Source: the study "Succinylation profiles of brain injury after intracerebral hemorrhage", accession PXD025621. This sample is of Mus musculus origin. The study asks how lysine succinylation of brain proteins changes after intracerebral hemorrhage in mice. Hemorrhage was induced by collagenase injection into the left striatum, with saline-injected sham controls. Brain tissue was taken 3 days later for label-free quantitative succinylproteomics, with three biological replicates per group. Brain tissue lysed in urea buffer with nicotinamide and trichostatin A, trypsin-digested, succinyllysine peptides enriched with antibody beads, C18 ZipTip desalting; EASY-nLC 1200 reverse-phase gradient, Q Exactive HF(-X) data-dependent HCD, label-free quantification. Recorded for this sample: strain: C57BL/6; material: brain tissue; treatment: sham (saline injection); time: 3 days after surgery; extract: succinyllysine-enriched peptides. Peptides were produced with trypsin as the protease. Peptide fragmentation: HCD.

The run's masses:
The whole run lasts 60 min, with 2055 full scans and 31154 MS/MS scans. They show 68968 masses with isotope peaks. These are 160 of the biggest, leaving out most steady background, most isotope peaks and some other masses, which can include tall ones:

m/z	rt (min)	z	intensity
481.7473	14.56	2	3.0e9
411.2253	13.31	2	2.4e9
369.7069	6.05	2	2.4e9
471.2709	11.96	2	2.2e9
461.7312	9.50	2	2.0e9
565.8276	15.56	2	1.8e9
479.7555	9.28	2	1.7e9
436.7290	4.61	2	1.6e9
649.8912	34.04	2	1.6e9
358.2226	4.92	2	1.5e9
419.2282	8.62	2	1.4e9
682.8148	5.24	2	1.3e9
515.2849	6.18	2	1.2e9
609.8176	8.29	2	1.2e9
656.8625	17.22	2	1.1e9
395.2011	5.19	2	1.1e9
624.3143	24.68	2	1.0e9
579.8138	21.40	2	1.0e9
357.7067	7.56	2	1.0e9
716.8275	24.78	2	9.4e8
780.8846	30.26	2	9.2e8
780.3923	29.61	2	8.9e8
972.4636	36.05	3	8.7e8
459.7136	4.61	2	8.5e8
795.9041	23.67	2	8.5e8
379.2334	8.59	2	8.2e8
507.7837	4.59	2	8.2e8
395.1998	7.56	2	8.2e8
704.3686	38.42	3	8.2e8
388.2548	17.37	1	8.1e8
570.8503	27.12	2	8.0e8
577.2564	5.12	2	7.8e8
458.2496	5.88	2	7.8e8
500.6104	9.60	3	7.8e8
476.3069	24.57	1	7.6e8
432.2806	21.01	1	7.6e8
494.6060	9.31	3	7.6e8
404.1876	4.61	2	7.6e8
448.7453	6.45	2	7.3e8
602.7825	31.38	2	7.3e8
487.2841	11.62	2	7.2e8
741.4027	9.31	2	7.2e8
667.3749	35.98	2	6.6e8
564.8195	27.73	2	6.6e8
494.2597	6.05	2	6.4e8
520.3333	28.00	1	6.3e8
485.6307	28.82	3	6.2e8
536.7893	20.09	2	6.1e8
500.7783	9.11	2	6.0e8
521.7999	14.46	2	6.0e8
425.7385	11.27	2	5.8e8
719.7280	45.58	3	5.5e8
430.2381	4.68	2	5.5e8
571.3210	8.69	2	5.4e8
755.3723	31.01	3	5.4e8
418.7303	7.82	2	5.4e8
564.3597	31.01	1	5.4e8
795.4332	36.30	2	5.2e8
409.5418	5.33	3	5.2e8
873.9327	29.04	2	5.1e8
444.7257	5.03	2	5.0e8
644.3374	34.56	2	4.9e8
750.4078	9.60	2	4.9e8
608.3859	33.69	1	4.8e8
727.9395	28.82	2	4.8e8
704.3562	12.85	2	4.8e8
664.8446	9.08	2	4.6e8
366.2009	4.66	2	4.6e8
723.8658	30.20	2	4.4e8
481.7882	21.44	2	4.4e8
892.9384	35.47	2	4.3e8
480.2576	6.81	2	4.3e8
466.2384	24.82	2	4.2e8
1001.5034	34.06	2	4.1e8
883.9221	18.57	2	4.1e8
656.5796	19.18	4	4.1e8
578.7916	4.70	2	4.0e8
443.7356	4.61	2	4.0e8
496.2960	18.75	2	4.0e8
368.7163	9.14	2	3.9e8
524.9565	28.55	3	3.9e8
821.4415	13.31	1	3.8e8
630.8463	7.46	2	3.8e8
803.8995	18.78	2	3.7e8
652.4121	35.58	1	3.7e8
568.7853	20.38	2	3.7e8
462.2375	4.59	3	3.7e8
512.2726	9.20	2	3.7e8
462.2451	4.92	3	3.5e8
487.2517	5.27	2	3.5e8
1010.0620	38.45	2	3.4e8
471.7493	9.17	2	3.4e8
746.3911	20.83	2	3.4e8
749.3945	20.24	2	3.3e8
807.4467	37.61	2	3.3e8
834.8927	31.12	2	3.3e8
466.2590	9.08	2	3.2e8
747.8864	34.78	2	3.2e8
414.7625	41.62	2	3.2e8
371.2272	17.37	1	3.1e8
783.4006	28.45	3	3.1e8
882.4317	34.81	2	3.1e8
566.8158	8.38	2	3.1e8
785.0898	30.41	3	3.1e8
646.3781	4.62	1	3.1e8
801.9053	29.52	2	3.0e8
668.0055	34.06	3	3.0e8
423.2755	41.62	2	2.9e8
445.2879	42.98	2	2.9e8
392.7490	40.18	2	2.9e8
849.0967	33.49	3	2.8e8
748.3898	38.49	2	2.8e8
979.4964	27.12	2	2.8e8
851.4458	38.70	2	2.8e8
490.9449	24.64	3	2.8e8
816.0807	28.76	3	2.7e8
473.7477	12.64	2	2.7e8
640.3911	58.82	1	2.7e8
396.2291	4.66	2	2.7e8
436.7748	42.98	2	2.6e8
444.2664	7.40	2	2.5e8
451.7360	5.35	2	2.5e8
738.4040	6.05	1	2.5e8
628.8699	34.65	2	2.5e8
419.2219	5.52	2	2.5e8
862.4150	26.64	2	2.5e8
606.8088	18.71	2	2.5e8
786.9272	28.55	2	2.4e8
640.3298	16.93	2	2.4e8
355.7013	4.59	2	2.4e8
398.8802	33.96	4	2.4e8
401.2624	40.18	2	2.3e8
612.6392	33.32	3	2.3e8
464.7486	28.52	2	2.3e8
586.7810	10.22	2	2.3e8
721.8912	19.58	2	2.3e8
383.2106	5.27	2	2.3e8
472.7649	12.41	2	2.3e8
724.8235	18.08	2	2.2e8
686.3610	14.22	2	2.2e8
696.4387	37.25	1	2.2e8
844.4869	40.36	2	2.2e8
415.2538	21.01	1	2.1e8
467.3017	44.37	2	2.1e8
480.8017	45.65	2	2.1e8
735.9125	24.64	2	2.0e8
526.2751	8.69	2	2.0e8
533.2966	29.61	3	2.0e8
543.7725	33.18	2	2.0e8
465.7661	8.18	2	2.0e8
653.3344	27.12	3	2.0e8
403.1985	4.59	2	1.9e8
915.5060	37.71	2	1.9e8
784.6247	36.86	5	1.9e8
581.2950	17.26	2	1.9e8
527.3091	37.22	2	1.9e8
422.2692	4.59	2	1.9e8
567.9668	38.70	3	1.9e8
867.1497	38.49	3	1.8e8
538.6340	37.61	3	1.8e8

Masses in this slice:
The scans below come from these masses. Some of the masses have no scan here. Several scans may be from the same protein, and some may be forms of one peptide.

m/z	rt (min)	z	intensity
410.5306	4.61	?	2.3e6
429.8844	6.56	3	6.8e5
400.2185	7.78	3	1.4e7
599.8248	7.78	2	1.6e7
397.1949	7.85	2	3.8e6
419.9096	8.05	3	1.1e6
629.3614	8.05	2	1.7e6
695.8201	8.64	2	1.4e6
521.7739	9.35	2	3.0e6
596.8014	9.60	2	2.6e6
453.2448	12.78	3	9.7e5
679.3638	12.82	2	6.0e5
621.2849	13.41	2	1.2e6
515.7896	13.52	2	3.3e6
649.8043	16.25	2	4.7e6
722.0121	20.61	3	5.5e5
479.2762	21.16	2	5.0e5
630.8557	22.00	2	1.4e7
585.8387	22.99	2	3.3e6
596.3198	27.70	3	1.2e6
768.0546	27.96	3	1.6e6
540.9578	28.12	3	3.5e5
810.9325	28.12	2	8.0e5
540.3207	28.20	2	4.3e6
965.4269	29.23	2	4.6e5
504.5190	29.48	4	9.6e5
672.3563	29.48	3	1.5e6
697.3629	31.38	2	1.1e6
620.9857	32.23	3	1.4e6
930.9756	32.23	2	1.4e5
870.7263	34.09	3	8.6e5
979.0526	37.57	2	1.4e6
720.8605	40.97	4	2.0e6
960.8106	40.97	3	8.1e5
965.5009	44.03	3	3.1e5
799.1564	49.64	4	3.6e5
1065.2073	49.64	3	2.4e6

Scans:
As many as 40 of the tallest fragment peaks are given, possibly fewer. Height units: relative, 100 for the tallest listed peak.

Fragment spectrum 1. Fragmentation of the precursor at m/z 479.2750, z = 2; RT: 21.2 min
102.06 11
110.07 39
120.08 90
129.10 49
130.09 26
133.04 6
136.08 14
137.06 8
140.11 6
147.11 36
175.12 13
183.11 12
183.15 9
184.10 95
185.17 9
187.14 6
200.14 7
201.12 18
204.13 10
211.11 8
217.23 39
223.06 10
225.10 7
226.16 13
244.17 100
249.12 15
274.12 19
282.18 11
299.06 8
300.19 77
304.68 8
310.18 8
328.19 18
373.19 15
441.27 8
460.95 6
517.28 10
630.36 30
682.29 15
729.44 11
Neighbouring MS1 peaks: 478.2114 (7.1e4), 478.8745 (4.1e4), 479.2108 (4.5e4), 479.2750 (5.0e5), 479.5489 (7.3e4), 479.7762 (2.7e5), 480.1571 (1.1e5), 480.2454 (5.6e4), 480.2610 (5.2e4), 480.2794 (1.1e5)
Ions assigned: y1 +K (147.11), y2 +P (244.17), y4 +C(cam)I (517.28), y5 +I (630.36), y6 +V (729.44), b2 +K(succ)V (328.19), b3 +I (441.27), y1-H2O (129.10), y1-NH3 (130.09), y2-H2O (226.16), b2-H2O (310.18), a1 (201.12), a2 (300.19), internal VIC(cam) (373.19), immonium C(cam) (133.04)
Match: K(succ)VIC(cam)IPK
ID confidence: confident
Protein: Aldo-keto reductase family 1 member A1 (Akr1a1, Q9JII6)

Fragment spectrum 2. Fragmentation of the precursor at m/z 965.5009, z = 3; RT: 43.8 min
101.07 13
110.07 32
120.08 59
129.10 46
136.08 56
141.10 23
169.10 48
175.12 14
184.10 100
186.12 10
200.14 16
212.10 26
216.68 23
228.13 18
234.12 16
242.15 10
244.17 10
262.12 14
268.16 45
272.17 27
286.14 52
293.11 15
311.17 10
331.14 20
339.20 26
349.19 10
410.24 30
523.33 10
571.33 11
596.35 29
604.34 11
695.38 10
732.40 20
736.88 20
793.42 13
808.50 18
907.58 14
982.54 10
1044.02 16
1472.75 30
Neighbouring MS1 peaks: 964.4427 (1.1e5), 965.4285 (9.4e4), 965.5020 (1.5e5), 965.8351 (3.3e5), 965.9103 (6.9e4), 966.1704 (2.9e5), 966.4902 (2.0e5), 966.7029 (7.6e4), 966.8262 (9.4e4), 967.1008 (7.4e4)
Ions assigned: y1 +R (175.12), y3 +SS (349.19), y6 +AAL (604.34), y7 +Q (732.40), y9 +HI (982.54), y13 (1472.75), y13++ (736.88), y14++ +L (793.42), y19++ (1044.02), b2 +GK(succ) (286.14), b7 (695.38), internal AVA (242.15), internal PAV (268.16), internal PAVA (339.20), internal PAVAA (410.24), internal PAVAAL (523.33), immonium Q (101.07), immonium H (110.07), immonium Y (136.08)
Match: GK(succ)PAVAALGDLTDLPTYEHIQAALSSR
ID confidence: fairly confident
Protein: Mitochondrial-processing peptidase subunit alpha (Pmpca, Q9DC61)

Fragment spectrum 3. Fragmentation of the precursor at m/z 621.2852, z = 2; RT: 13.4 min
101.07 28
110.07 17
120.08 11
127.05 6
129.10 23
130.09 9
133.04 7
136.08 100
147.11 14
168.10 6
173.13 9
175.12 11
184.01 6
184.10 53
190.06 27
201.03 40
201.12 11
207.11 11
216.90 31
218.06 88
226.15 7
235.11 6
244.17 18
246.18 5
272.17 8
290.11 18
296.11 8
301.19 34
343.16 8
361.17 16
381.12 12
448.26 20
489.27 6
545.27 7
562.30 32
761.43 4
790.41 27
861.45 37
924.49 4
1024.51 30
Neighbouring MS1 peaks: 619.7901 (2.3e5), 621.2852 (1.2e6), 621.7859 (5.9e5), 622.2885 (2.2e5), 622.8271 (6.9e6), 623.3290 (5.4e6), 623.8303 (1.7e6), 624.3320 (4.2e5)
Ions assigned: y1 +K (147.11), y2 +P (244.17), y3 +G (301.19), y4 +F (448.26), y5 +N (562.30), y6 +K(succ) (790.41), y7 +A (861.45), y8 +Y (1024.51), b2 +GC(cam) (218.06), b3 +Y (381.12), y1-H2O (129.10), y1-NH3 (130.09), y2-H2O (226.15), y5-NH3 (545.27), a2 (190.06), internal YA-CO (207.11), internal YA (235.11), internal K(succ)N (343.16), immonium F (120.08), immonium C(cam) (133.04), immonium Y (136.08)
Match: GC(cam)YAK(succ)NFGPK
ID confidence: confident
Protein: Cysteine and glycine-rich protein 1 (Csrp1, P97315) (or a close relative)

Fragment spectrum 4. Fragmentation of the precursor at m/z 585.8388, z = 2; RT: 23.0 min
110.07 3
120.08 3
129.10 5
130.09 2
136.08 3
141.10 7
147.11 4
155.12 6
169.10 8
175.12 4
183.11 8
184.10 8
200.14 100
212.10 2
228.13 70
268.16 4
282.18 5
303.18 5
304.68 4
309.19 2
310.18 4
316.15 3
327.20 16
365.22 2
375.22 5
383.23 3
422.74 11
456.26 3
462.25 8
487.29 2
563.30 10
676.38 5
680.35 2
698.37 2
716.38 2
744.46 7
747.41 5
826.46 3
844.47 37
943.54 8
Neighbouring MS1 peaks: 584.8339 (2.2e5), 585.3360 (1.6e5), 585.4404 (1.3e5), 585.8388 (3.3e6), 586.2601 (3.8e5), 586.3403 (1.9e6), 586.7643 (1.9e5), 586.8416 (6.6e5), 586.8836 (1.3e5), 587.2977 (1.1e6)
Ions assigned: y1 +K (147.11), y2 +K(succ) (375.22), y3 +S (462.25), y4 +T (563.30), y5 +L (676.38), y7 +PA (844.47), y7++ (422.74), y8 +V (943.54), b2 +NI (228.13), b3 +V (327.20), y1-H2O (129.10), y1-NH3 (130.09), y7-H2O (826.46), b3-H2O (309.19), b3-NH3 (310.18), a2 (200.14), internal PA-CO (141.10), internal PA (169.10), internal VPA (268.16), internal PAL (282.18), internal SK(succ) (316.15), internal PALT (383.23), internal PALTSK(succ) (698.37)
Match: NIVPALTSK(succ)K
ID confidence: confident
Protein: ATP-dependent (S)-NAD(P)H-hydrate dehydratase (Naxd, Q9CZ42)

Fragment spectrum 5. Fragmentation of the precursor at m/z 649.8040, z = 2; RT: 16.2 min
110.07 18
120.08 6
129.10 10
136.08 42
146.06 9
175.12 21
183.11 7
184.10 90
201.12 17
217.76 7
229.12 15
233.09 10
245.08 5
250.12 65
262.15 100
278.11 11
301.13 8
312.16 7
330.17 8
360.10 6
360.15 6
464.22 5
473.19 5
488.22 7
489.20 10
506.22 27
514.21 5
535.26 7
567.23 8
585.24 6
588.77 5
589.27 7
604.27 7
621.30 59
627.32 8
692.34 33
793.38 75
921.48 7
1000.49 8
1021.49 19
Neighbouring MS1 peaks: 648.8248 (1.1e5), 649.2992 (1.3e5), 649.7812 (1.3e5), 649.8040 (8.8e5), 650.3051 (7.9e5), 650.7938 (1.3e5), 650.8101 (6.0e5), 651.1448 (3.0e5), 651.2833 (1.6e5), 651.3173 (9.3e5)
Ions assigned: y1 +R (175.12), y2 +S (262.15), y5 +PFD (621.30), y6 +A (692.34), y7 +T (793.38), y8 +K(succ) (1021.49), b2 +NY (278.11), b3 +K(succ) (506.22), y3-NH3 (360.15), y5-NH3 (604.27), b3-H2O (488.22), b3-NH3 (489.20), b4-H2O (589.27), a2 (250.12), internal K(succ)T-H2O (312.16), internal K(succ)T (330.17), immonium F (120.08), immonium Y (136.08)
Match: NYK(succ)TAPFDSR
ID confidence: confident
Protein: Cytochrome c oxidase subunit 6B1 (Cox6b1, P56391)

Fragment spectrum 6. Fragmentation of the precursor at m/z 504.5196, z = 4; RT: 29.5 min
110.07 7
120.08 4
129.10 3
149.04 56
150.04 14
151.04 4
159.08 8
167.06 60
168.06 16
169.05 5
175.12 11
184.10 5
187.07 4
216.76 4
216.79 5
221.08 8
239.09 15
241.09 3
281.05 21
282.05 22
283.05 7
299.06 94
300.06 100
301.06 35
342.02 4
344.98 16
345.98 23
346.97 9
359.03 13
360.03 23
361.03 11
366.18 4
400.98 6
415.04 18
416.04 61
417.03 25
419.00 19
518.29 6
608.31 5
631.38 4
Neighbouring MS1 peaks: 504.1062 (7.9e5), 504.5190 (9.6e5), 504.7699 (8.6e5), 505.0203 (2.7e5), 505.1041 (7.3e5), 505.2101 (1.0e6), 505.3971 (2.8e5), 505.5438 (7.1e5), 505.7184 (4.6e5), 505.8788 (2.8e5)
Ions assigned: y1 +R (175.12), y4 +ETL (518.29), y5 +I (631.38), b2 +K(succ)H (366.18), b4 +LE (608.31), immonium H (110.07)
Match: K(succ)HLEINPDHSIIETLR
ID confidence: fairly confident
Protein: Heat shock protein HSP 90-alpha (Hsp90aa1, P07901)

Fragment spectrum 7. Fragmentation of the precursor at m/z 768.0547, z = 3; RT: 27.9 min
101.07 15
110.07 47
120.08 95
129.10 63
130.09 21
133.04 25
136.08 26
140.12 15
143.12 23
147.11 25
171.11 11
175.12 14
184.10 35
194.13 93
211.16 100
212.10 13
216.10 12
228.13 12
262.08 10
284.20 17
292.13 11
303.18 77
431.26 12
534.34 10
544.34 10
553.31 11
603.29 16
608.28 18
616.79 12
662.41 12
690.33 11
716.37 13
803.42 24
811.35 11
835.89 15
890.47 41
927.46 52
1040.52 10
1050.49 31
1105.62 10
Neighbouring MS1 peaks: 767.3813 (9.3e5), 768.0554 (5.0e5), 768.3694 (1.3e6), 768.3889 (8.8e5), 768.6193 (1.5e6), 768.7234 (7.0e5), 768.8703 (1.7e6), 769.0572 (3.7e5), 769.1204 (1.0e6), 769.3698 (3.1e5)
Ions assigned: y1 +K (147.11), y4 +NAV (431.26), y5 +L (544.34), y8 +GSD (803.42), y9 +S (890.47), y10 +C(cam) (1050.49), b2 +GL (171.11), b3 +I (284.20), b5 +IH (534.34), b7 +GA (662.41), b10 +K(succ)NT (1105.62), b10++ (553.31), y1-H2O (129.10), y1-NH3 (130.09), b17-H2O++ (927.46), a2 (143.12), internal NT (216.10), internal LN (228.13), immonium H (110.07), immonium F (120.08), immonium C(cam) (133.04)
Match: GLIIHGAK(succ)NTFC(cam)SGSDLNAVK
ID confidence: confident
Protein: Ethylmalonyl-CoA decarboxylase (Echdc1, Q9D9V3)

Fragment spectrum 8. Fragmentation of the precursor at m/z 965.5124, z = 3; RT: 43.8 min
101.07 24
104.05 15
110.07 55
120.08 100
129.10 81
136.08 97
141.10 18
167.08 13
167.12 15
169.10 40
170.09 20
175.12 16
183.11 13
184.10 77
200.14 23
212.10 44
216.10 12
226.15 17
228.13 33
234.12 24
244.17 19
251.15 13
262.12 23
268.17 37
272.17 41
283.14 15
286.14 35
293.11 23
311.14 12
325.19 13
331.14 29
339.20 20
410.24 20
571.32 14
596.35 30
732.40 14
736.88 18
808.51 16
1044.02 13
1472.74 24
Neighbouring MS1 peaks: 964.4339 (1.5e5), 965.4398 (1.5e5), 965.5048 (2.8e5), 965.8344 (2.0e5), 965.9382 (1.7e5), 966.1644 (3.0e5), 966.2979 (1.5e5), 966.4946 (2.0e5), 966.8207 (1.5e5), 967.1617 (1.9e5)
Ions assigned: y1 +R (175.12), y7 (732.40), y13 (1472.74), y13++ (736.88), y19++ (1044.02), b2 +GK(succ) (286.14), internal PAV (268.17), internal PAVA (339.20), internal PAVAA (410.24), immonium Q (101.07), immonium H (110.07), immonium Y (136.08)
Match: GK(succ)PAVAALGDLTDLPTYEHIQAALSSR
ID confidence: tentative
Protein: Mitochondrial-processing peptidase subunit alpha (Pmpca, Q9DC61), if the peptide is right

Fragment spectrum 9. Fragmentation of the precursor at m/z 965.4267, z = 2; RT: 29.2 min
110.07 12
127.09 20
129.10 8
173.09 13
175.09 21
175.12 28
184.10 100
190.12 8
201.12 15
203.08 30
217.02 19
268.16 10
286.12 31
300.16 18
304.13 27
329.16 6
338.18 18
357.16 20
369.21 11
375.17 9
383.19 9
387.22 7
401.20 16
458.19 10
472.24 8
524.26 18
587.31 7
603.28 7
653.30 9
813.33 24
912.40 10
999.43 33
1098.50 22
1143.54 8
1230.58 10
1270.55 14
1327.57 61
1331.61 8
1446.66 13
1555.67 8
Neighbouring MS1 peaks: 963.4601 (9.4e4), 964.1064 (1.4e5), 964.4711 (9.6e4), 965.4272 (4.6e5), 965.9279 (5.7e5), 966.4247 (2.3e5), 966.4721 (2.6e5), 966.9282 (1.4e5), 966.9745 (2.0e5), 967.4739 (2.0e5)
Ions assigned: y1 +R (175.12), y2 +Y (338.18), y3 +W (524.26), y4 +E (653.30), y5 +C(cam) (813.33), y6 +V (912.40), y7 +S (999.43), y8 +V (1098.50), y10 +GD (1270.55), y11 +G (1327.57), y12 +K(succ) (1555.67), b2 +AM (203.08), b3 +T (304.13), b4 +A (375.17), b5 +K(succ) (603.28), b3-H2O (286.12), b4-H2O (357.16), a2 (175.09), internal TA (173.09), internal AK(succ) (300.16), internal TAK(succ)-H2O (383.19), internal TAK(succ) (401.20), internal K(succ)GGD (458.19)
Match: AMTAK(succ)GGDVSVC(cam)EWYR
ID confidence: confident
Protein: Cytochrome c oxidase subunit 6B1 (Cox6b1, P56391)

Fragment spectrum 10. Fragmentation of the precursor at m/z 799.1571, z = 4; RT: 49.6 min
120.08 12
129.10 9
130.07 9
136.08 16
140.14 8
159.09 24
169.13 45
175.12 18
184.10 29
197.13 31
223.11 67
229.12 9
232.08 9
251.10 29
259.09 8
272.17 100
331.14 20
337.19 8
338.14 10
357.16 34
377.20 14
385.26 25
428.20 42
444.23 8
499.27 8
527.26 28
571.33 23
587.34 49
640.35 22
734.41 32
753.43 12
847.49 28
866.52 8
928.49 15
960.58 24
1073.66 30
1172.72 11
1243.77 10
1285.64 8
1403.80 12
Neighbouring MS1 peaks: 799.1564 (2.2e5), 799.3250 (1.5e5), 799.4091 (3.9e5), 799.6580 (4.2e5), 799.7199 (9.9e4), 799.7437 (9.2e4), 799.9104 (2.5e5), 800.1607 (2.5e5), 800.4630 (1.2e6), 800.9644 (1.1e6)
Ions assigned: y1 +R (175.12), y2 +P (272.17), y3 +L (385.26), y4 +W (571.33), y6 +EK(succ) (928.49), y9 +EEV (1285.64), b2 +SY (251.10), b3 +S (338.14), a2 (223.11), immonium Y (136.08), immonium W (159.09)
Match: SYSPELIVHPVLDSSNAVEEVEK(succ)WLPR
ID confidence: fairly confident
Protein: ATP-dependent (S)-NAD(P)H-hydrate dehydratase (Naxd, Q9CZ42)

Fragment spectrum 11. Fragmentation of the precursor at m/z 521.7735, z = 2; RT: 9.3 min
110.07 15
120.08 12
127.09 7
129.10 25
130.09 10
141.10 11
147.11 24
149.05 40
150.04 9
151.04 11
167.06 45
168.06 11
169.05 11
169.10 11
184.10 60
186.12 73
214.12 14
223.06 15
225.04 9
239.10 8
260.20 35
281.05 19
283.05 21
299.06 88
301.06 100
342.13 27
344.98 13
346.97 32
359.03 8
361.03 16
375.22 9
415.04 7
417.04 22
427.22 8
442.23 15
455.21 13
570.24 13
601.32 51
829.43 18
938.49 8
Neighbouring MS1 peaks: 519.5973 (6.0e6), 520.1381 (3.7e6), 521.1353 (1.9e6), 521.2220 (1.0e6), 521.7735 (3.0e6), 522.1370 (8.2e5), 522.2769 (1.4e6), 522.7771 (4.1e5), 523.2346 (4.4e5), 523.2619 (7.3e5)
Ions assigned: y1 +K (147.11), y2 +I (260.20), y3 +D (375.22), y5 +PE (601.32), y6 +K(succ) (829.43), b2 +NV (214.12), b3 +K(succ) (442.23), y1-H2O (129.10), y1-NH3 (130.09), a2 (186.12), internal PED (342.13), internal K(succ)PE (455.21), internal K(succ)PED (570.24)
Match: NVK(succ)PEDIK
ID confidence: confident
Protein: Mitochondrial-processing peptidase subunit alpha (Pmpca, Q9DC61)

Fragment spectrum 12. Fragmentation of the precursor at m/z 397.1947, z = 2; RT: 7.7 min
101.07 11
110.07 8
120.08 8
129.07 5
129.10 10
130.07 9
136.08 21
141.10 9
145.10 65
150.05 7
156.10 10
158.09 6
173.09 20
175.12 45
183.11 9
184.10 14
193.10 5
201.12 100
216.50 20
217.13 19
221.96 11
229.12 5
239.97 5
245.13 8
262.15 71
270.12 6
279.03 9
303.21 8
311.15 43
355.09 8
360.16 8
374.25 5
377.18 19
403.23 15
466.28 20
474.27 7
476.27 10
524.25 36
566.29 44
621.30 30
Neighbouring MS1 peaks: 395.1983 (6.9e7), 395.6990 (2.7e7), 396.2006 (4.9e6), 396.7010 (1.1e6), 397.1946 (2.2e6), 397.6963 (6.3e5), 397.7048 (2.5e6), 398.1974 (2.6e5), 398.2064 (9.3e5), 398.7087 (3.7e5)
Against scan 5, this peptide measures about 505.22 Da lighter. Shared peaks include that scan's y1, y2 and y5.
Ions assigned: y1 +R (175.12), y2 +S (262.15), y3 +D (377.18), y4 +F (524.25), y5 +P (621.30), y5++ (311.15), b2 +TA (173.09), y1-NH3 (158.09), y2-NH3 (245.13), a2 (145.10), internal PFD (360.16), immonium F (120.08)
Match: TAPFDSR
ID confidence: confident
Protein: Cytochrome c oxidase subunit 6B1 (Cox6b1, P56391)

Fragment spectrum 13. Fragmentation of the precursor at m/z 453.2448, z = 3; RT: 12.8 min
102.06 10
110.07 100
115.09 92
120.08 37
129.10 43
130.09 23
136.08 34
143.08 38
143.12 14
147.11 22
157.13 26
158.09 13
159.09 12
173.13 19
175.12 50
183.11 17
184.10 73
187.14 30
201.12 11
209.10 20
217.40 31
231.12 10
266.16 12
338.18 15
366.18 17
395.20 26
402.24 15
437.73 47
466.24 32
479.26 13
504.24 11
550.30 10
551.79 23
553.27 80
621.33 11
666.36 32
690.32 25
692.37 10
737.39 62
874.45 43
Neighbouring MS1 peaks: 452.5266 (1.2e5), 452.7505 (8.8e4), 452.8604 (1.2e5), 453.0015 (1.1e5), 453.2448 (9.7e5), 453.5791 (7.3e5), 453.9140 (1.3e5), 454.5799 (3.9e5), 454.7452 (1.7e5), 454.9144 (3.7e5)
Ions assigned: y1 +R (175.12), y2 +Y (338.18), y3 +G (395.20), y4 +A (466.24), y5 +S (553.27), y6 +L (666.36), y7 +A (737.39), y8 +H (874.45), y8++ (437.73), y9++ +K(succ) (551.79), b2 +AA (143.08), b5 +IK(succ)H (621.33), b6 +A (692.37), y1-NH3 (158.09), a2 (115.09), internal LS-CO (173.13), internal LS-H2O (183.11), internal LS (201.12), internal HA (209.10), internal K(succ)H (366.18), internal IK(succ)H (479.26), internal AIK(succ)H (550.30), immonium H (110.07), immonium Y (136.08)
Match: AAIK(succ)HALSAGYR
ID confidence: confident
Protein: Aldo-keto reductase family 1 member A1 (Akr1a1, Q9JII6)

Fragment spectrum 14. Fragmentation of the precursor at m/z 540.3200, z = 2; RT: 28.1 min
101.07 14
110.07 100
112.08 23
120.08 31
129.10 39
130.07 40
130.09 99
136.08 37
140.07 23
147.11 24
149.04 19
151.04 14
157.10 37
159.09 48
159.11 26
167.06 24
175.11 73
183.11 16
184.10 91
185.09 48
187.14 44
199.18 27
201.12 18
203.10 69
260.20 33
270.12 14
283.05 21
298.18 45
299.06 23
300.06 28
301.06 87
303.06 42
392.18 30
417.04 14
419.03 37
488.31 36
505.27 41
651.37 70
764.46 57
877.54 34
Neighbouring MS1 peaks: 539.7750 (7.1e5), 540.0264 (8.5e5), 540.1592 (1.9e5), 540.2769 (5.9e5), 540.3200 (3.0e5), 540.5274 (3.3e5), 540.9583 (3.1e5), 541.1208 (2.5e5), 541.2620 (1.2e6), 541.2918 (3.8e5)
Ions assigned: y1 +K (147.11), y2 +L (260.20), y3 +K(succ) (488.31), y4 +Y (651.37), y5 +L (764.46), y6 +I (877.54), b2 +TT (203.10), y1-H2O (129.10), y1-NH3 (130.09), b2-H2O (185.09), b3-H2O (298.18), a2 (175.11), internal LYK(succ) (505.27), immonium Y (136.08)
Match: TTILYK(succ)LK
ID confidence: confident
Protein: ADP-ribosylation factor 2 (Arf2, Q8BSL7) (or a close relative)

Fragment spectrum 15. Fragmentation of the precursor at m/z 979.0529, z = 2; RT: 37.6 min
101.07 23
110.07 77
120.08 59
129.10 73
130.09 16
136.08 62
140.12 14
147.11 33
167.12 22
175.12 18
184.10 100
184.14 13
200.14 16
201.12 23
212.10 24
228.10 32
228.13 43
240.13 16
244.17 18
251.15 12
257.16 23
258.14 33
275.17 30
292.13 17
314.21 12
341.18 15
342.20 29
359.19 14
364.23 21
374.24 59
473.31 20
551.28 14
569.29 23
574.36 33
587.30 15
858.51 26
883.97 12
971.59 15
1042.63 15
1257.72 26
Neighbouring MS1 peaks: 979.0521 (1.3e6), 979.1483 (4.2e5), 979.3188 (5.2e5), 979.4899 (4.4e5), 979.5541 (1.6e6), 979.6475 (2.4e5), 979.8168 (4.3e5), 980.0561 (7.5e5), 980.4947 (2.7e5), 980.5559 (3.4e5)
Ions assigned: y1 +K (147.11), y2 +Q (275.17), y3 +V (374.24), y4 +V (473.31), y5 +T (574.36), y8 +GNI (858.51), y9 +L (971.59), y10 +A (1042.63), y12 +SQ (1257.72), b4 (359.19), b5 +K(succ) (587.30), y1-H2O (129.10), y1-NH3 (130.09), y2-H2O (257.16), y2-NH3 (258.14), b3-H2O (228.10), b4-H2O (341.18), b5-H2O (569.29), internal ITV (314.21), immonium Q (101.07)
Match: GSTLK(succ)LSQALGNITVVQK
ID confidence: confident
Protein: ATP-dependent (S)-NAD(P)H-hydrate dehydratase (Naxd, Q9CZ42)

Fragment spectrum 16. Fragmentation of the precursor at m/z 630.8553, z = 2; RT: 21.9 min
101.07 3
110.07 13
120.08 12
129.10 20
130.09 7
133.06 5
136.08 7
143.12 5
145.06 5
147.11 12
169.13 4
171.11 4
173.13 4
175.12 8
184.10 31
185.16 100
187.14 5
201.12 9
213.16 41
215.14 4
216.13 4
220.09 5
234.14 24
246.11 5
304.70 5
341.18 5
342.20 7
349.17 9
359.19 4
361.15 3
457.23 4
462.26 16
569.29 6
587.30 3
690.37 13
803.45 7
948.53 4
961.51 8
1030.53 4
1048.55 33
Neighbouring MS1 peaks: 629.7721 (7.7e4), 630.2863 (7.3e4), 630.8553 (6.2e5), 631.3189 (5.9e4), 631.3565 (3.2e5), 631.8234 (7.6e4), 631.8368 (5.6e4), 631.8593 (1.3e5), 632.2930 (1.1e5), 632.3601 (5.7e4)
Ions assigned: y1 +K (147.11), y2 +S (234.14), y3 +D (349.17), y4 +L (462.26), y5 +K(succ) (690.37), y6 +L (803.45), y8 +GT (961.51), y9 +S (1048.55), b2 +VL (213.16), y1-H2O (129.10), y1-NH3 (130.09), y2-H2O (216.13), y9-H2O (1030.53), a2 (185.16), internal SG (145.06), internal LS-CO (173.13), internal TL-CO (187.14), internal LS (201.12), internal TL (215.14), internal SGT (246.11), internal LK(succ) (342.20), internal LSGT (359.19), internal K(succ)LD (457.23)
Match: VLSGTLK(succ)LDSK
ID confidence: confident
Protein: Ethylmalonyl-CoA decarboxylase (Echdc1, Q9D9V3)

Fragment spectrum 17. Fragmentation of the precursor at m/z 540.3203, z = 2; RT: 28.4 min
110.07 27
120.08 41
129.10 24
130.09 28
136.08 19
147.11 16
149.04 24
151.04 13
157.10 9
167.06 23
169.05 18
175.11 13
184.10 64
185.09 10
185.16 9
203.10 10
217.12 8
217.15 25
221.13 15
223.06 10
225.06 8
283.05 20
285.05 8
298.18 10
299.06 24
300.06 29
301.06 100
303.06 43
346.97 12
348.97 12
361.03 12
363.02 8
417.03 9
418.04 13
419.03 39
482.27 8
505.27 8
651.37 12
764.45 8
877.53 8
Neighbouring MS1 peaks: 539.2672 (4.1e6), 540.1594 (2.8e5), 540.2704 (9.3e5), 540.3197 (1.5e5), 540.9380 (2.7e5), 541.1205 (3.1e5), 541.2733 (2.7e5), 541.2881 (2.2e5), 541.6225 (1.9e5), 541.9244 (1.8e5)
Same precursor as scan 14 and at about the same time. Shared peaks include that scan's b2, y1, y4, y5 and y6.
Ions assigned: y1 +K (147.11), y4 +YK(succ)L (651.37), y5 +L (764.45), y6 +I (877.53), b2 +TT (203.10), y1-H2O (129.10), y1-NH3 (130.09), b2-H2O (185.09), b3-H2O (298.18), a2 (175.11), immonium Y (136.08)
Match: TTILYK(succ)LK
ID confidence: confident
Protein: ADP-ribosylation factor 2 (Arf2, Q8BSL7) (or a close relative)

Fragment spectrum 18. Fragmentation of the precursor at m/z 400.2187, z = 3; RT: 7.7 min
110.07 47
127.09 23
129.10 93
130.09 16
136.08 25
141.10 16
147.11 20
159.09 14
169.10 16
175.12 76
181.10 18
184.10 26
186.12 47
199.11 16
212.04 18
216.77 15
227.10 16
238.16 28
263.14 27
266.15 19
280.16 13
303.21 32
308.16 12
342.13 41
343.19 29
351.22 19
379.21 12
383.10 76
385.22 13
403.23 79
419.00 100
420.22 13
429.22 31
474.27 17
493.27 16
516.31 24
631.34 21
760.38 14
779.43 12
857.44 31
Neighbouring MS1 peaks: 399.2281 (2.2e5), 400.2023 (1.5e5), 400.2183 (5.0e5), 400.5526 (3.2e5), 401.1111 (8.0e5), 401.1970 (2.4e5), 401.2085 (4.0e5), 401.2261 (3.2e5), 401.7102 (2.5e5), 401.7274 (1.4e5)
Ions assigned: y1 +R (175.12), y2 +K(succ) (403.23), y3 +I (516.31), y4 +D (631.34), y5 +E (760.38), y6 +P (857.44), y6++ (429.22), y7++ +K (493.27), y2-H2O (385.22), y6-H2O++ (420.22), a2 (186.12), internal PED (342.13)
Match: NVKPEDIK(succ)R
ID confidence: confident
Protein: Mitochondrial-processing peptidase subunit alpha (Pmpca, Q9DC61)

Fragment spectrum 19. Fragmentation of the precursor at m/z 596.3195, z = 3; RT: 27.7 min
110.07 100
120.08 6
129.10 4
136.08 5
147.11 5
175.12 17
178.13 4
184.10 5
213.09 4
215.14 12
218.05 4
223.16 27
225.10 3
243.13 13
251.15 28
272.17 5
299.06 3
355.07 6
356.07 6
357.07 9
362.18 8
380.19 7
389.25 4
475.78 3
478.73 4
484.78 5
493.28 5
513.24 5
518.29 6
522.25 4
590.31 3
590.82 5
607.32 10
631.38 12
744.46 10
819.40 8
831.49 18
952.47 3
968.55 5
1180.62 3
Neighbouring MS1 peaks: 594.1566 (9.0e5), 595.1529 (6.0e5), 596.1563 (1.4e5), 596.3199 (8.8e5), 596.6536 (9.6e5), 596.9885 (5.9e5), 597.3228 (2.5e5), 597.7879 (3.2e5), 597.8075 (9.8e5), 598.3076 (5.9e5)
Compared with scan 6, this peptide measures about 228.11 Da lighter. Recurring here: that scan's y1, y4 and y5. Moved by the same mass: scan 6's b4 to 380.19 (b3 here).
Ions assigned: y1 +R (175.12), y3 +TL (389.25), y4 +E (518.29), y5 +I (631.38), y6 +I (744.46), y7 +S (831.49), y8 +H (968.55), y8++ (484.78), y10 +PD (1180.62), y10++ (590.82), b2 +HL (251.15), b3 +E (380.19), b4 +I (493.28), b5 +N (607.32), b7 +PD (819.40), b8++ +H (478.73), b9++ +S (522.25), y8-H2O++ (475.78), b3-H2O (362.18), b9-H2O++ (513.24), a2 (223.16), precursor-H2O+++ (590.31), internal PD (213.09), internal TL (215.14), internal HS (225.10), internal LE (243.13), immonium H (110.07)
Match: HLEINPDHSIIETLR
ID confidence: confident
Protein: Heat shock protein HSP 90-alpha (Hsp90aa1, P07901)

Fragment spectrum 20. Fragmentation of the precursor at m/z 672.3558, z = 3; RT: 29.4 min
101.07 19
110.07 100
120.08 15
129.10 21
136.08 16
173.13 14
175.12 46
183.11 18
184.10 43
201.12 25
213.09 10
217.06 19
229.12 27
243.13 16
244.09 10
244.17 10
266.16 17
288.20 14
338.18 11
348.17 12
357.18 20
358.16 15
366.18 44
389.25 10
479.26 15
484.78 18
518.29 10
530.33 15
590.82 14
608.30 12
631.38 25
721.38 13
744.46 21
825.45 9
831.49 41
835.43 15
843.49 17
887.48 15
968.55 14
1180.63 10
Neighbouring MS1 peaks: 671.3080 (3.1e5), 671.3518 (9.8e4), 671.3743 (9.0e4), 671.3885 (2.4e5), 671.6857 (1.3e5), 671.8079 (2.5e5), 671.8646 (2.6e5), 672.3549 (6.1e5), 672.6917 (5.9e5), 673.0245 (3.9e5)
The same neutral mass as scan 6, at another charge and at about the same time. Shared peaks include scan 6's b2, b4, y1, y4 and y5.
Ions assigned: y1 +R (175.12), y2 +L (288.20), y3 +T (389.25), y4 +E (518.29), y5 +I (631.38), y6 +I (744.46), y7 +S (831.49), y8 +H (968.55), y8++ (484.78), y10 +PD (1180.63), y10++ (590.82), y14++ (825.45), b2 +K(succ)H (366.18), b3 +L (479.26), b4 +E (608.30), b5 +I (721.38), b6 +N (835.43), b2-H2O (348.17), a1 (201.12), a2 (338.18), internal PD (213.09), internal LE (243.13), internal EIN (357.18), immonium H (110.07)
Match: K(succ)HLEINPDHSIIETLR
ID confidence: confident
Protein: Heat shock protein HSP 90-alpha (Hsp90aa1, P07901)

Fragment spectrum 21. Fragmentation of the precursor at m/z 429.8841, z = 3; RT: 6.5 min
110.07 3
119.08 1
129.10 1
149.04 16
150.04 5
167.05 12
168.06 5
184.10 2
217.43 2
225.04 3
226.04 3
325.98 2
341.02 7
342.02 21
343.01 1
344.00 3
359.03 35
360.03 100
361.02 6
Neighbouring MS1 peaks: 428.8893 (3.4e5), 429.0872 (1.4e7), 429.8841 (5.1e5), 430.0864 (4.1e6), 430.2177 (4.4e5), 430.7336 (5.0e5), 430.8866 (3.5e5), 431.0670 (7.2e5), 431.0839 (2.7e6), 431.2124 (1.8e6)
Ions assigned: immonium H (110.07)
Match: TQVVHESFQGR
ID confidence: tentative
Protein: Myelin-associated glycoprotein (Mag, P20917), if the peptide is right

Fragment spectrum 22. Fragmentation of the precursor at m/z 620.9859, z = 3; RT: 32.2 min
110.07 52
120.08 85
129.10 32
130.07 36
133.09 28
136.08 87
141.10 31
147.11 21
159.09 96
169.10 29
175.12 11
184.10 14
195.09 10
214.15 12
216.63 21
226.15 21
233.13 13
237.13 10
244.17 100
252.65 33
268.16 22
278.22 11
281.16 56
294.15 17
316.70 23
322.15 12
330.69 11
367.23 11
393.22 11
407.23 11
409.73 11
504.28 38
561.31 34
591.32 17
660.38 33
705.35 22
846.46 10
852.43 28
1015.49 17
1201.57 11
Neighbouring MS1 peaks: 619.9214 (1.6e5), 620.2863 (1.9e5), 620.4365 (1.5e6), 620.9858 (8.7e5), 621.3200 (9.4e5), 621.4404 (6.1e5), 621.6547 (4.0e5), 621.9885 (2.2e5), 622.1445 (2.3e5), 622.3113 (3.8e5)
Ions assigned: y1 +K (147.11), y2 +P (244.17), y3 +Y (407.23), y5 +SP (591.32), y6 +N (705.35), y7 +F (852.43), y8 +Y (1015.49), y9 +W (1201.57), b2 +PA (169.10), b3 +V (268.16), b4 +V (367.23), b5++ +H (252.65), b6 +G (561.31), b6++ (281.16), b7 +V (660.38), b7++ (330.69), b8 +W (846.46), y1-H2O (129.10), y2-H2O (226.15), a2 (141.10), internal HG (195.09), internal VH (237.13), internal VHG (294.15), internal VVHG (393.22), immonium H (110.07), immonium F (120.08), immonium Y (136.08), immonium W (159.09)
Match: PAVVHGVWYFNSPYPK
ID confidence: confident
Protein: Myelin-associated glycoprotein (Mag, P20917)

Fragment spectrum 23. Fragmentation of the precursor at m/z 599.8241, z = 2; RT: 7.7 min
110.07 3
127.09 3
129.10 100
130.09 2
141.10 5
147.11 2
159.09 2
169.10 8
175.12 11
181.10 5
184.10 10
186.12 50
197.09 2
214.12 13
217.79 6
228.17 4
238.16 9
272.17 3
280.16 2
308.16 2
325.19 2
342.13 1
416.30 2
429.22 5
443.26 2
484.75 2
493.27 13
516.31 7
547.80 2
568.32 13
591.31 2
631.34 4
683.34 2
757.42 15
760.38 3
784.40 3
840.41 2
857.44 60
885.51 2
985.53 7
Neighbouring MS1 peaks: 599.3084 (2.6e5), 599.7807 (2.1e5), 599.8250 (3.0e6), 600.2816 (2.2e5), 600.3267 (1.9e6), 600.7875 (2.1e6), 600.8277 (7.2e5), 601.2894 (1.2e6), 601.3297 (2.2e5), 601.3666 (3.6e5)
The same neutral mass as scan 18, at another charge and at about the same time. Recurring here: that scan's y1, y3, y4, y5, y6, y6++ and y7++.
Ions assigned: y1 +R (175.12), y3 +IK(succ) (516.31), y4 +D (631.34), y5 +E (760.38), y6 +P (857.44), y6++ (429.22), y7 +K (985.53), y7++ (493.27), b2 +NV (214.12), b6 (683.34), y6-NH3 (840.41), y7-NH3++ (484.75), b2-NH3 (197.09), b3-NH3 (325.19), a2 (186.12), precursor-NH3++ (591.31), internal VK (228.17), internal PED (342.13)
Match: NVKPEDIK(succ)R
ID confidence: confident
Protein: Mitochondrial-processing peptidase subunit alpha (Pmpca, Q9DC61)

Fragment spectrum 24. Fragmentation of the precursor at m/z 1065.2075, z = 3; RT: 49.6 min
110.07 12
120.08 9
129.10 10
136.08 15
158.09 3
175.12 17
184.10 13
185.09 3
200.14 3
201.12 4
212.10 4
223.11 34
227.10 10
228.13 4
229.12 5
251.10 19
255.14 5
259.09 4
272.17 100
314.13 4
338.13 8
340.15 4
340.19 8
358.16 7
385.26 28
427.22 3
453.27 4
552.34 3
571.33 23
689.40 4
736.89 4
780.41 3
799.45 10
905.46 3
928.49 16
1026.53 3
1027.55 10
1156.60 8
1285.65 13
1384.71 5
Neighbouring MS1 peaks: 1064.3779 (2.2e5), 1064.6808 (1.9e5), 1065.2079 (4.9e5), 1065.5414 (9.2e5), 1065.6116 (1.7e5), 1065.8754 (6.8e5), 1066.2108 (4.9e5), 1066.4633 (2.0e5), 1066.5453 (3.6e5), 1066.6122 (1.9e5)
Same neutral mass as scan 10, at another charge and at about the same time. Recurring here: scan 10's b2, b3, y1, y2, y3, y4, y6 and y9.
Ions assigned: y1 +R (175.12), y2 +P (272.17), y3 +L (385.26), y4 +W (571.33), y5 +K(succ) (799.45), y6 +E (928.49), y7 +V (1027.55), y8 +E (1156.60), y9 +E (1285.65), y10 +V (1384.71), b2 +SY (251.10), b3 +S (338.13), b9 (1026.53), b17++ (905.46), y1-NH3 (158.09), y2-NH3 (255.14), a2 (223.11), internal SP (185.09), internal LD-CO (201.12), internal PE (227.10), internal LD (229.12), internal EE (259.09), internal SPE (314.13), internal EK(succ)-H2O (340.15), internal PEL (340.19), internal EK(succ) (358.16), internal SPEL (427.22), internal PELI (453.27), internal PELIV (552.34), internal PELIVH (689.40), immonium H (110.07), immonium Y (136.08)
Match: SYSPELIVHPVLDSSNAVEEVEK(succ)WLPR
ID confidence: confident
Protein: ATP-dependent (S)-NAD(P)H-hydrate dehydratase (Naxd, Q9CZ42)

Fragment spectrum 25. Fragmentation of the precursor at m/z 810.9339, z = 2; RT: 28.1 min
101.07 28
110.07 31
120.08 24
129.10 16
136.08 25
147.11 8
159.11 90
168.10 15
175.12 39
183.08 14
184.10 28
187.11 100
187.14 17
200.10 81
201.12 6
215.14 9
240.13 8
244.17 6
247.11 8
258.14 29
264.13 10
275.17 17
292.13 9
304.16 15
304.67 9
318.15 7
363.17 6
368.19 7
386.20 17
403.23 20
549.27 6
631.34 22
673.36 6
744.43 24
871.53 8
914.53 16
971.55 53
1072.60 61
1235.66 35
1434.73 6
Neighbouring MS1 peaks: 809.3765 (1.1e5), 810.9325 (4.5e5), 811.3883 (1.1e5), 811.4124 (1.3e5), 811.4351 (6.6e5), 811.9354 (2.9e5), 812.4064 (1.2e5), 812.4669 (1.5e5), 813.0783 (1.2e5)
Ions assigned: y1 +R (175.12), y2 +E (304.16), y3 +V (403.23), y4 +K(succ) (631.34), y5 +I (744.43), y7 +GI (914.53), y8 +G (971.55), y9 +T (1072.60), y10 +Y (1235.66), b2 +SV (187.11), b3 +A (258.14), b4 +Q (386.20), b5 +Y (549.27), y11-H2O++ (673.36), b3-H2O (240.13), b4-H2O (368.19), a2 (159.11), internal AQ (200.10), internal QY-CO (264.13), internal QY (292.13), internal AQY (363.17), immonium Q (101.07), immonium Y (136.08)
Match: SVAQYTGGIIK(succ)VER
ID confidence: confident
Protein: Mitochondrial-processing peptidase subunit alpha (Pmpca, Q9DC61)

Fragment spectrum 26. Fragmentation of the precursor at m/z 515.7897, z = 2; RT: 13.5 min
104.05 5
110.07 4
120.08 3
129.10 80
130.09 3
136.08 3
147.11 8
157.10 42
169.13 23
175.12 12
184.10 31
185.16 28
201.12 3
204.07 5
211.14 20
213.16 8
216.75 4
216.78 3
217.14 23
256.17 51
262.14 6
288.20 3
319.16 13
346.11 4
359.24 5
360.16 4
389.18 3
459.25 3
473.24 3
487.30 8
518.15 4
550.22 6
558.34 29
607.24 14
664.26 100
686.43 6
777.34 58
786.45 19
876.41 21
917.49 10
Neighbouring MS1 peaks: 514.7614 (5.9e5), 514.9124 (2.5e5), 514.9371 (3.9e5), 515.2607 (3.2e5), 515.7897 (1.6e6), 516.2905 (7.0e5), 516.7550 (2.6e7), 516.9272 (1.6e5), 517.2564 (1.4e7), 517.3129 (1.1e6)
Ions assigned: y1 +R (175.12), y2 +L (288.20), y3 +A (359.24), y4 +Q (487.30), y5 +A (558.34), y6 +K(succ) (786.45), y7 +M (917.49), y7++ (459.25), b3 +IMK(succ) (473.24), a2 (217.14), immonium M (104.05)
Match: IMK(succ)AQALR
ID confidence: confident
Protein: Heat shock protein HSP 90-alpha (Hsp90aa1, P07901) (or a close relative)

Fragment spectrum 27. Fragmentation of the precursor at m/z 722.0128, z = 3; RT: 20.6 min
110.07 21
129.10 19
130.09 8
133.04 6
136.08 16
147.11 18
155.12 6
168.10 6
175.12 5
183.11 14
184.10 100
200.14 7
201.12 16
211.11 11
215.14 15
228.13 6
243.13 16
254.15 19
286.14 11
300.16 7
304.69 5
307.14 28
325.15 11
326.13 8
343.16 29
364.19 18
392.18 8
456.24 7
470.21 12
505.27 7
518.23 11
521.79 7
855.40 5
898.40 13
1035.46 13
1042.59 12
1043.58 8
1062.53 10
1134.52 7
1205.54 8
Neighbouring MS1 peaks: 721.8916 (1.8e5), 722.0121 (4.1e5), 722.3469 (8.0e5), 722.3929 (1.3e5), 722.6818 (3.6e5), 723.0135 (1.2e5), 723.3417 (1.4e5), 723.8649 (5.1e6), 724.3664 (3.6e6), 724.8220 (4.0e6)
Ions assigned: y1 +K (147.11), y2 +C(cam) (307.14), y3 +Y (470.21), y7 (898.40), y8 +H (1035.46), y8++ (518.23), y9 +V (1134.52), b2 +K(succ)N (343.16), b3 +L (456.24), b4++ +D (286.14), y1-H2O (129.10), y1-NH3 (130.09), b2-H2O (325.15), b2-NH3 (326.13), a1 (201.12), internal NL-CO (200.14), internal EI-CO (215.14), internal NL (228.13), internal EI (243.13), immonium H (110.07), immonium C(cam) (133.04), immonium Y (136.08)
Match: K(succ)NLDSTTVAVHGEEIYC(cam)K
ID confidence: confident
Protein: Cysteine and glycine-rich protein 1 (Csrp1, P97315)

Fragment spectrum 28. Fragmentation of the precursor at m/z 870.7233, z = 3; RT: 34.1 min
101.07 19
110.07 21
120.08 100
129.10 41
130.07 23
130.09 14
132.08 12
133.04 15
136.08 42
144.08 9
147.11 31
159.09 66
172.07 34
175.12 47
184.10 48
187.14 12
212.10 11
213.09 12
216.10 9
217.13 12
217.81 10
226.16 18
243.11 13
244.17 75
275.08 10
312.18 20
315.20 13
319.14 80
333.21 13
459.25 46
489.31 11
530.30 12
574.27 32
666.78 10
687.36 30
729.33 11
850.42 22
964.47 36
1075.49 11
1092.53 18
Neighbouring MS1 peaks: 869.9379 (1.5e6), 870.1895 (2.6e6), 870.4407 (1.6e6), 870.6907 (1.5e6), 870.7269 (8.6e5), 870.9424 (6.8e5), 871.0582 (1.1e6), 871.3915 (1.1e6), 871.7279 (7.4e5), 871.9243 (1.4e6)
Ions assigned: y1 +R (175.12), y2 +H (312.18), y3 +F (459.25), y4 +D (574.27), y5 +L (687.36), y6 +Y (850.42), y7 +N (964.47), y8 +Q (1092.53), b6 (729.33), b10++ (666.78), y8-NH3 (1075.49), a2 (217.13), internal PN (212.10), internal NQ (243.11), internal NC(cam) (275.08), immonium Q (101.07), immonium H (110.07), immonium F (120.08), immonium C(cam) (133.04), immonium Y (136.08), immonium W (159.09)
Match: FPNQNQTK(succ)NC(cam)WQNYLDFHR
ID confidence: confident
Protein: Cytochrome c oxidase subunit 6B1 (Cox6b1, P56391)

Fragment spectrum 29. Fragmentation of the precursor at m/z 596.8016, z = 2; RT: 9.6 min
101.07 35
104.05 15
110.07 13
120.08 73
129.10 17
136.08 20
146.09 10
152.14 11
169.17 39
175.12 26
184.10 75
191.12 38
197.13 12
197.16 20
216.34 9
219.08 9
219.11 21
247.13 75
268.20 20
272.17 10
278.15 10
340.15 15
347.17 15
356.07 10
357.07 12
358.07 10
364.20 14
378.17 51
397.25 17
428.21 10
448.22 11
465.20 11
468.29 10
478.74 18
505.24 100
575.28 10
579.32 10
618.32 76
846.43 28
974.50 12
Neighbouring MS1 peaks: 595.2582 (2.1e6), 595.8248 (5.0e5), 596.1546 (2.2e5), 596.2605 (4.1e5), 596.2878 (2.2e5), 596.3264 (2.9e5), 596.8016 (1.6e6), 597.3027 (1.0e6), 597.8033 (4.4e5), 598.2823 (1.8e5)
Ions assigned: y1 +R (175.12), y4 +GSE (448.22), y5 +G (505.24), y6 +I (618.32), y7 +K(succ) (846.43), y8 +Q (974.50), b2 +FA (219.11), b3 +Q (347.17), b4 +K(succ) (575.28), y8-H2O++ (478.74), a2 (191.12), internal AQK(succ) (428.21), immonium Q (101.07), immonium F (120.08)
Match: FAQK(succ)IGGSER
ID confidence: confident
Protein: Cysteine and glycine-rich protein 1 (Csrp1, P97315)

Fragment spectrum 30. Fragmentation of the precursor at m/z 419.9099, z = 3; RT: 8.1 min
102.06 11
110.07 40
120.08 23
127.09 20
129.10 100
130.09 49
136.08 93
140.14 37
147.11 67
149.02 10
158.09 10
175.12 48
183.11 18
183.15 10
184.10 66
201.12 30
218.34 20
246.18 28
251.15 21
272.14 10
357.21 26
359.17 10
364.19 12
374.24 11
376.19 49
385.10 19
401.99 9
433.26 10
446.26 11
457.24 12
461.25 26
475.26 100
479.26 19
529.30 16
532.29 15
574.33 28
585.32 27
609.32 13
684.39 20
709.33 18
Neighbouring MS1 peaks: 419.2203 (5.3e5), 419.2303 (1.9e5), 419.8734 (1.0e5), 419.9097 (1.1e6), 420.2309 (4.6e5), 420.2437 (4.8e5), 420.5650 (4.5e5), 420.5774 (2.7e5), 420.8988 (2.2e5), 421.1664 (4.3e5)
Ions assigned: y1 +R (175.12), y3 +SN (376.19), y4 +V (475.26), y5 +V (574.33), b3 +KVE (357.21), b4 +K(succ) (585.32), b5 +V (684.39), y1-NH3 (158.09), y2-NH3 (272.14), y3-NH3 (359.17), b7-NH3++ (433.26), immonium E (102.06)
Match: KVEK(succ)VVVSNR
ID confidence: confident
Protein: Heat shock protein HSP 90-alpha (Hsp90aa1, P07901)

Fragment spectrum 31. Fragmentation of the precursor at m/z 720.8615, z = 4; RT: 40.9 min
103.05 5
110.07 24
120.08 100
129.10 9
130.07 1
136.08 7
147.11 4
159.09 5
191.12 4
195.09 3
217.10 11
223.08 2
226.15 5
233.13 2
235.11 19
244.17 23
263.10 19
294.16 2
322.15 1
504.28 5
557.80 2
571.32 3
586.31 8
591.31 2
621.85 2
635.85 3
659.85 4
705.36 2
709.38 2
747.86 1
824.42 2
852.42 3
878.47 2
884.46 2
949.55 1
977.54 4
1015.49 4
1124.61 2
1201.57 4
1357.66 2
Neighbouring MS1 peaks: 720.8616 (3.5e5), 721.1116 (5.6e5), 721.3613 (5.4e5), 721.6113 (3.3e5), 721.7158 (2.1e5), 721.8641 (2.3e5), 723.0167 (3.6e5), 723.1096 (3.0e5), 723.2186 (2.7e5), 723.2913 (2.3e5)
Relative to scan 22, this peptide measures about 1019.48 Da heavier. Shared peaks include scan 22's y1, y2, y5, y6, y7, y8 and y9.
Ions assigned: y1 +K (147.11), y2 +P (244.17), y4 +PY (504.28), y5 +S (591.31), y6 +N (705.36), y7 +F (852.42), y8 +Y (1015.49), y9 +W (1201.57), y11 +GV (1357.66), y12++ +H (747.86), y21+++ (824.42), b2 +FD (263.10), y1-H2O (129.10), y2-H2O (226.15), a2 (235.11), internal HG (195.09), internal VHG (294.16), immonium H (110.07), immonium F (120.08), immonium Y (136.08), immonium W (159.09)
Match: FDFPDELRPAVVHGVWYFNSPYPK
ID confidence: confident
Protein: Myelin-associated glycoprotein (Mag, P20917)

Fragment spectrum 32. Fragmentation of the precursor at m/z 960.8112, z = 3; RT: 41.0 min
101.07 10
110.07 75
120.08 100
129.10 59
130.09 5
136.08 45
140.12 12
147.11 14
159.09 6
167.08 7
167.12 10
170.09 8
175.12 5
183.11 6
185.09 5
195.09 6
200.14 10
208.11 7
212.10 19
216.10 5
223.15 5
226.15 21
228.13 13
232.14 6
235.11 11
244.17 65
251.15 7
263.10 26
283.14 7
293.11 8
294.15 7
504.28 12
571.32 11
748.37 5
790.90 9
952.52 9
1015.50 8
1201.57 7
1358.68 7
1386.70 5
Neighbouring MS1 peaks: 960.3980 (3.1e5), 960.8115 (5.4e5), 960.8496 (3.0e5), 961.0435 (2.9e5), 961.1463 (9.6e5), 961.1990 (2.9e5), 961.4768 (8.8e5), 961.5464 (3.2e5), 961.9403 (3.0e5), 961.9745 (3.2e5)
Same neutral mass as scan 31, in a different charge state and at about the same time. The peaks in common include that scan's b2, y1, y2, y4, y8 and y9.
Ions assigned: y1 +K (147.11), y2 +P (244.17), y4 +PY (504.28), y8 (1015.50), y9 +W (1201.57), b2 +FD (263.10), b12 (1386.70), b14++ +HG (790.90), y1-H2O (129.10), y1-NH3 (130.09), y2-H2O (226.15), a2 (235.11), internal SP-H2O (167.08), internal SP (185.09), internal HG (195.09), internal VHG (294.15), immonium H (110.07), immonium F (120.08), immonium Y (136.08), immonium W (159.09)
Match: FDFPDELRPAVVHGVWYFNSPYPK
ID confidence: fairly confident
Protein: Myelin-associated glycoprotein (Mag, P20917)

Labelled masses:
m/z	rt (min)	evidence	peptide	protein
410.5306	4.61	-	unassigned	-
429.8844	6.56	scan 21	TQVVHESFQGR (only a guess)	Mag, if the peptide is right
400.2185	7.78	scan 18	NVKPEDIK(succ)R	Pmpca
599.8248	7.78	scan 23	NVKPEDIK(succ)R	Pmpca
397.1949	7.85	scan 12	TAPFDSR	Cox6b1
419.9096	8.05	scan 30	KVEK(succ)VVVSNR	Hsp90aa1
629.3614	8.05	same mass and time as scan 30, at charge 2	KVEK(succ)VVVSNR	Hsp90aa1
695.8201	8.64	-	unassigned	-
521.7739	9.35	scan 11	NVK(succ)PEDIK	Pmpca
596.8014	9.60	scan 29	FAQK(succ)IGGSER	Csrp1
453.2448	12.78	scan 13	AAIK(succ)HALSAGYR	Akr1a1
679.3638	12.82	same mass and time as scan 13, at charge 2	AAIK(succ)HALSAGYR	Akr1a1
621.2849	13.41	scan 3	GC(cam)YAK(succ)NFGPK	Csrp1 (or a close relative)
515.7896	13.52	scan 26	IMK(succ)AQALR	Hsp90aa1 (or a close relative)
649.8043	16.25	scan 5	NYK(succ)TAPFDSR	Cox6b1
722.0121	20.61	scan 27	K(succ)NLDSTTVAVHGEEIYC(cam)K	Csrp1
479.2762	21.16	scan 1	K(succ)VIC(cam)IPK	Akr1a1
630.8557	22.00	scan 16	VLSGTLK(succ)LDSK	Echdc1
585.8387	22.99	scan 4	NIVPALTSK(succ)K	Naxd
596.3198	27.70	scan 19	HLEINPDHSIIETLR	Hsp90aa1
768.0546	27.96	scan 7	GLIIHGAK(succ)NTFC(cam)SGSDLNAVK	Echdc1
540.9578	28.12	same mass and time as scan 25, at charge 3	SVAQYTGGIIK(succ)VER	Pmpca
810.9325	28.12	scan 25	SVAQYTGGIIK(succ)VER	Pmpca
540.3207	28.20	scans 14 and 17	TTILYK(succ)LK	Arf2 (or a close relative)
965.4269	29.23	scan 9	AMTAK(succ)GGDVSVC(cam)EWYR	Cox6b1
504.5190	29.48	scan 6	K(succ)HLEINPDHSIIETLR	Hsp90aa1
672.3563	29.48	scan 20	K(succ)HLEINPDHSIIETLR	Hsp90aa1
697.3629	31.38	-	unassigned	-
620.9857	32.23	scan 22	PAVVHGVWYFNSPYPK	Mag
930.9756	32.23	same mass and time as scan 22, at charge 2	PAVVHGVWYFNSPYPK	Mag
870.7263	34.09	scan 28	FPNQNQTK(succ)NC(cam)WQNYLDFHR	Cox6b1
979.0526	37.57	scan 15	GSTLK(succ)LSQALGNITVVQK	Naxd
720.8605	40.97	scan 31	FDFPDELRPAVVHGVWYFNSPYPK	Mag
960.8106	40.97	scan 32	FDFPDELRPAVVHGVWYFNSPYPK	Mag
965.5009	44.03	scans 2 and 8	GK(succ)PAVAALGDLTDLPTYEHIQAALSSR	Pmpca
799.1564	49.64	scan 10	SYSPELIVHPVLDSSNAVEEVEK(succ)WLPR	Naxd
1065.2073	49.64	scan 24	SYSPELIVHPVLDSSNAVEEVEK(succ)WLPR	Naxd

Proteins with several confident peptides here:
- Scans 1 and 13: 2 peptides of Aldo-keto reductase family 1 member A1 (Akr1a1, Q9JII6). These scans cover residues 31-42 and 257-263 of its 325 residues.
- Scans 2, 11, 18, 23 and 25: 4 peptides of Mitochondrial-processing peptidase subunit alpha (Pmpca, Q9DC61). These scans cover residues 288-301, 470-478 and 486-512 of its 524 residues. Scan 8 may belong here too.
- Scans 3, 27 and 29: 3 peptides of Cysteine and glycine-rich protein 1 (Csrp1, P97315). These scans cover residues 42-59, 109-118 and 169-178 of its 193 residues. 1 of the peptides could also come from a close relative.
- Scans 4, 10, 15 and 24: 3 peptides of ATP-dependent (S)-NAD(P)H-hydrate dehydratase (Naxd, Q9CZ42). These scans cover residues 55-64, 114-140 and 225-242 of its 343 residues.
- Scans 5, 9, 12 and 28: 4 peptides of Cytochrome c oxidase subunit 6B1 (Cox6b1, P56391). These scans cover residues 11-39 and 43-58 of its 86 residues.
- Scans 6, 19, 20, 26 and 30: 4 peptides of Heat shock protein HSP 90-alpha (Hsp90aa1, P07901). These scans cover residues 583-592, 614-621 and 633-648 of its 733 residues. 1 of the peptides could also come from a close relative.
- Scans 7 and 16: 2 peptides of Ethylmalonyl-CoA decarboxylase (Echdc1, Q9D9V3). These scans cover residues 116-136 and 226-236 of its 322 residues.
- Scans 22, 31 and 32: 2 peptides of Myelin-associated glycoprotein (Mag, P20917). These scans cover residues 44-67 of its 627 residues. Scan 21 may belong here too.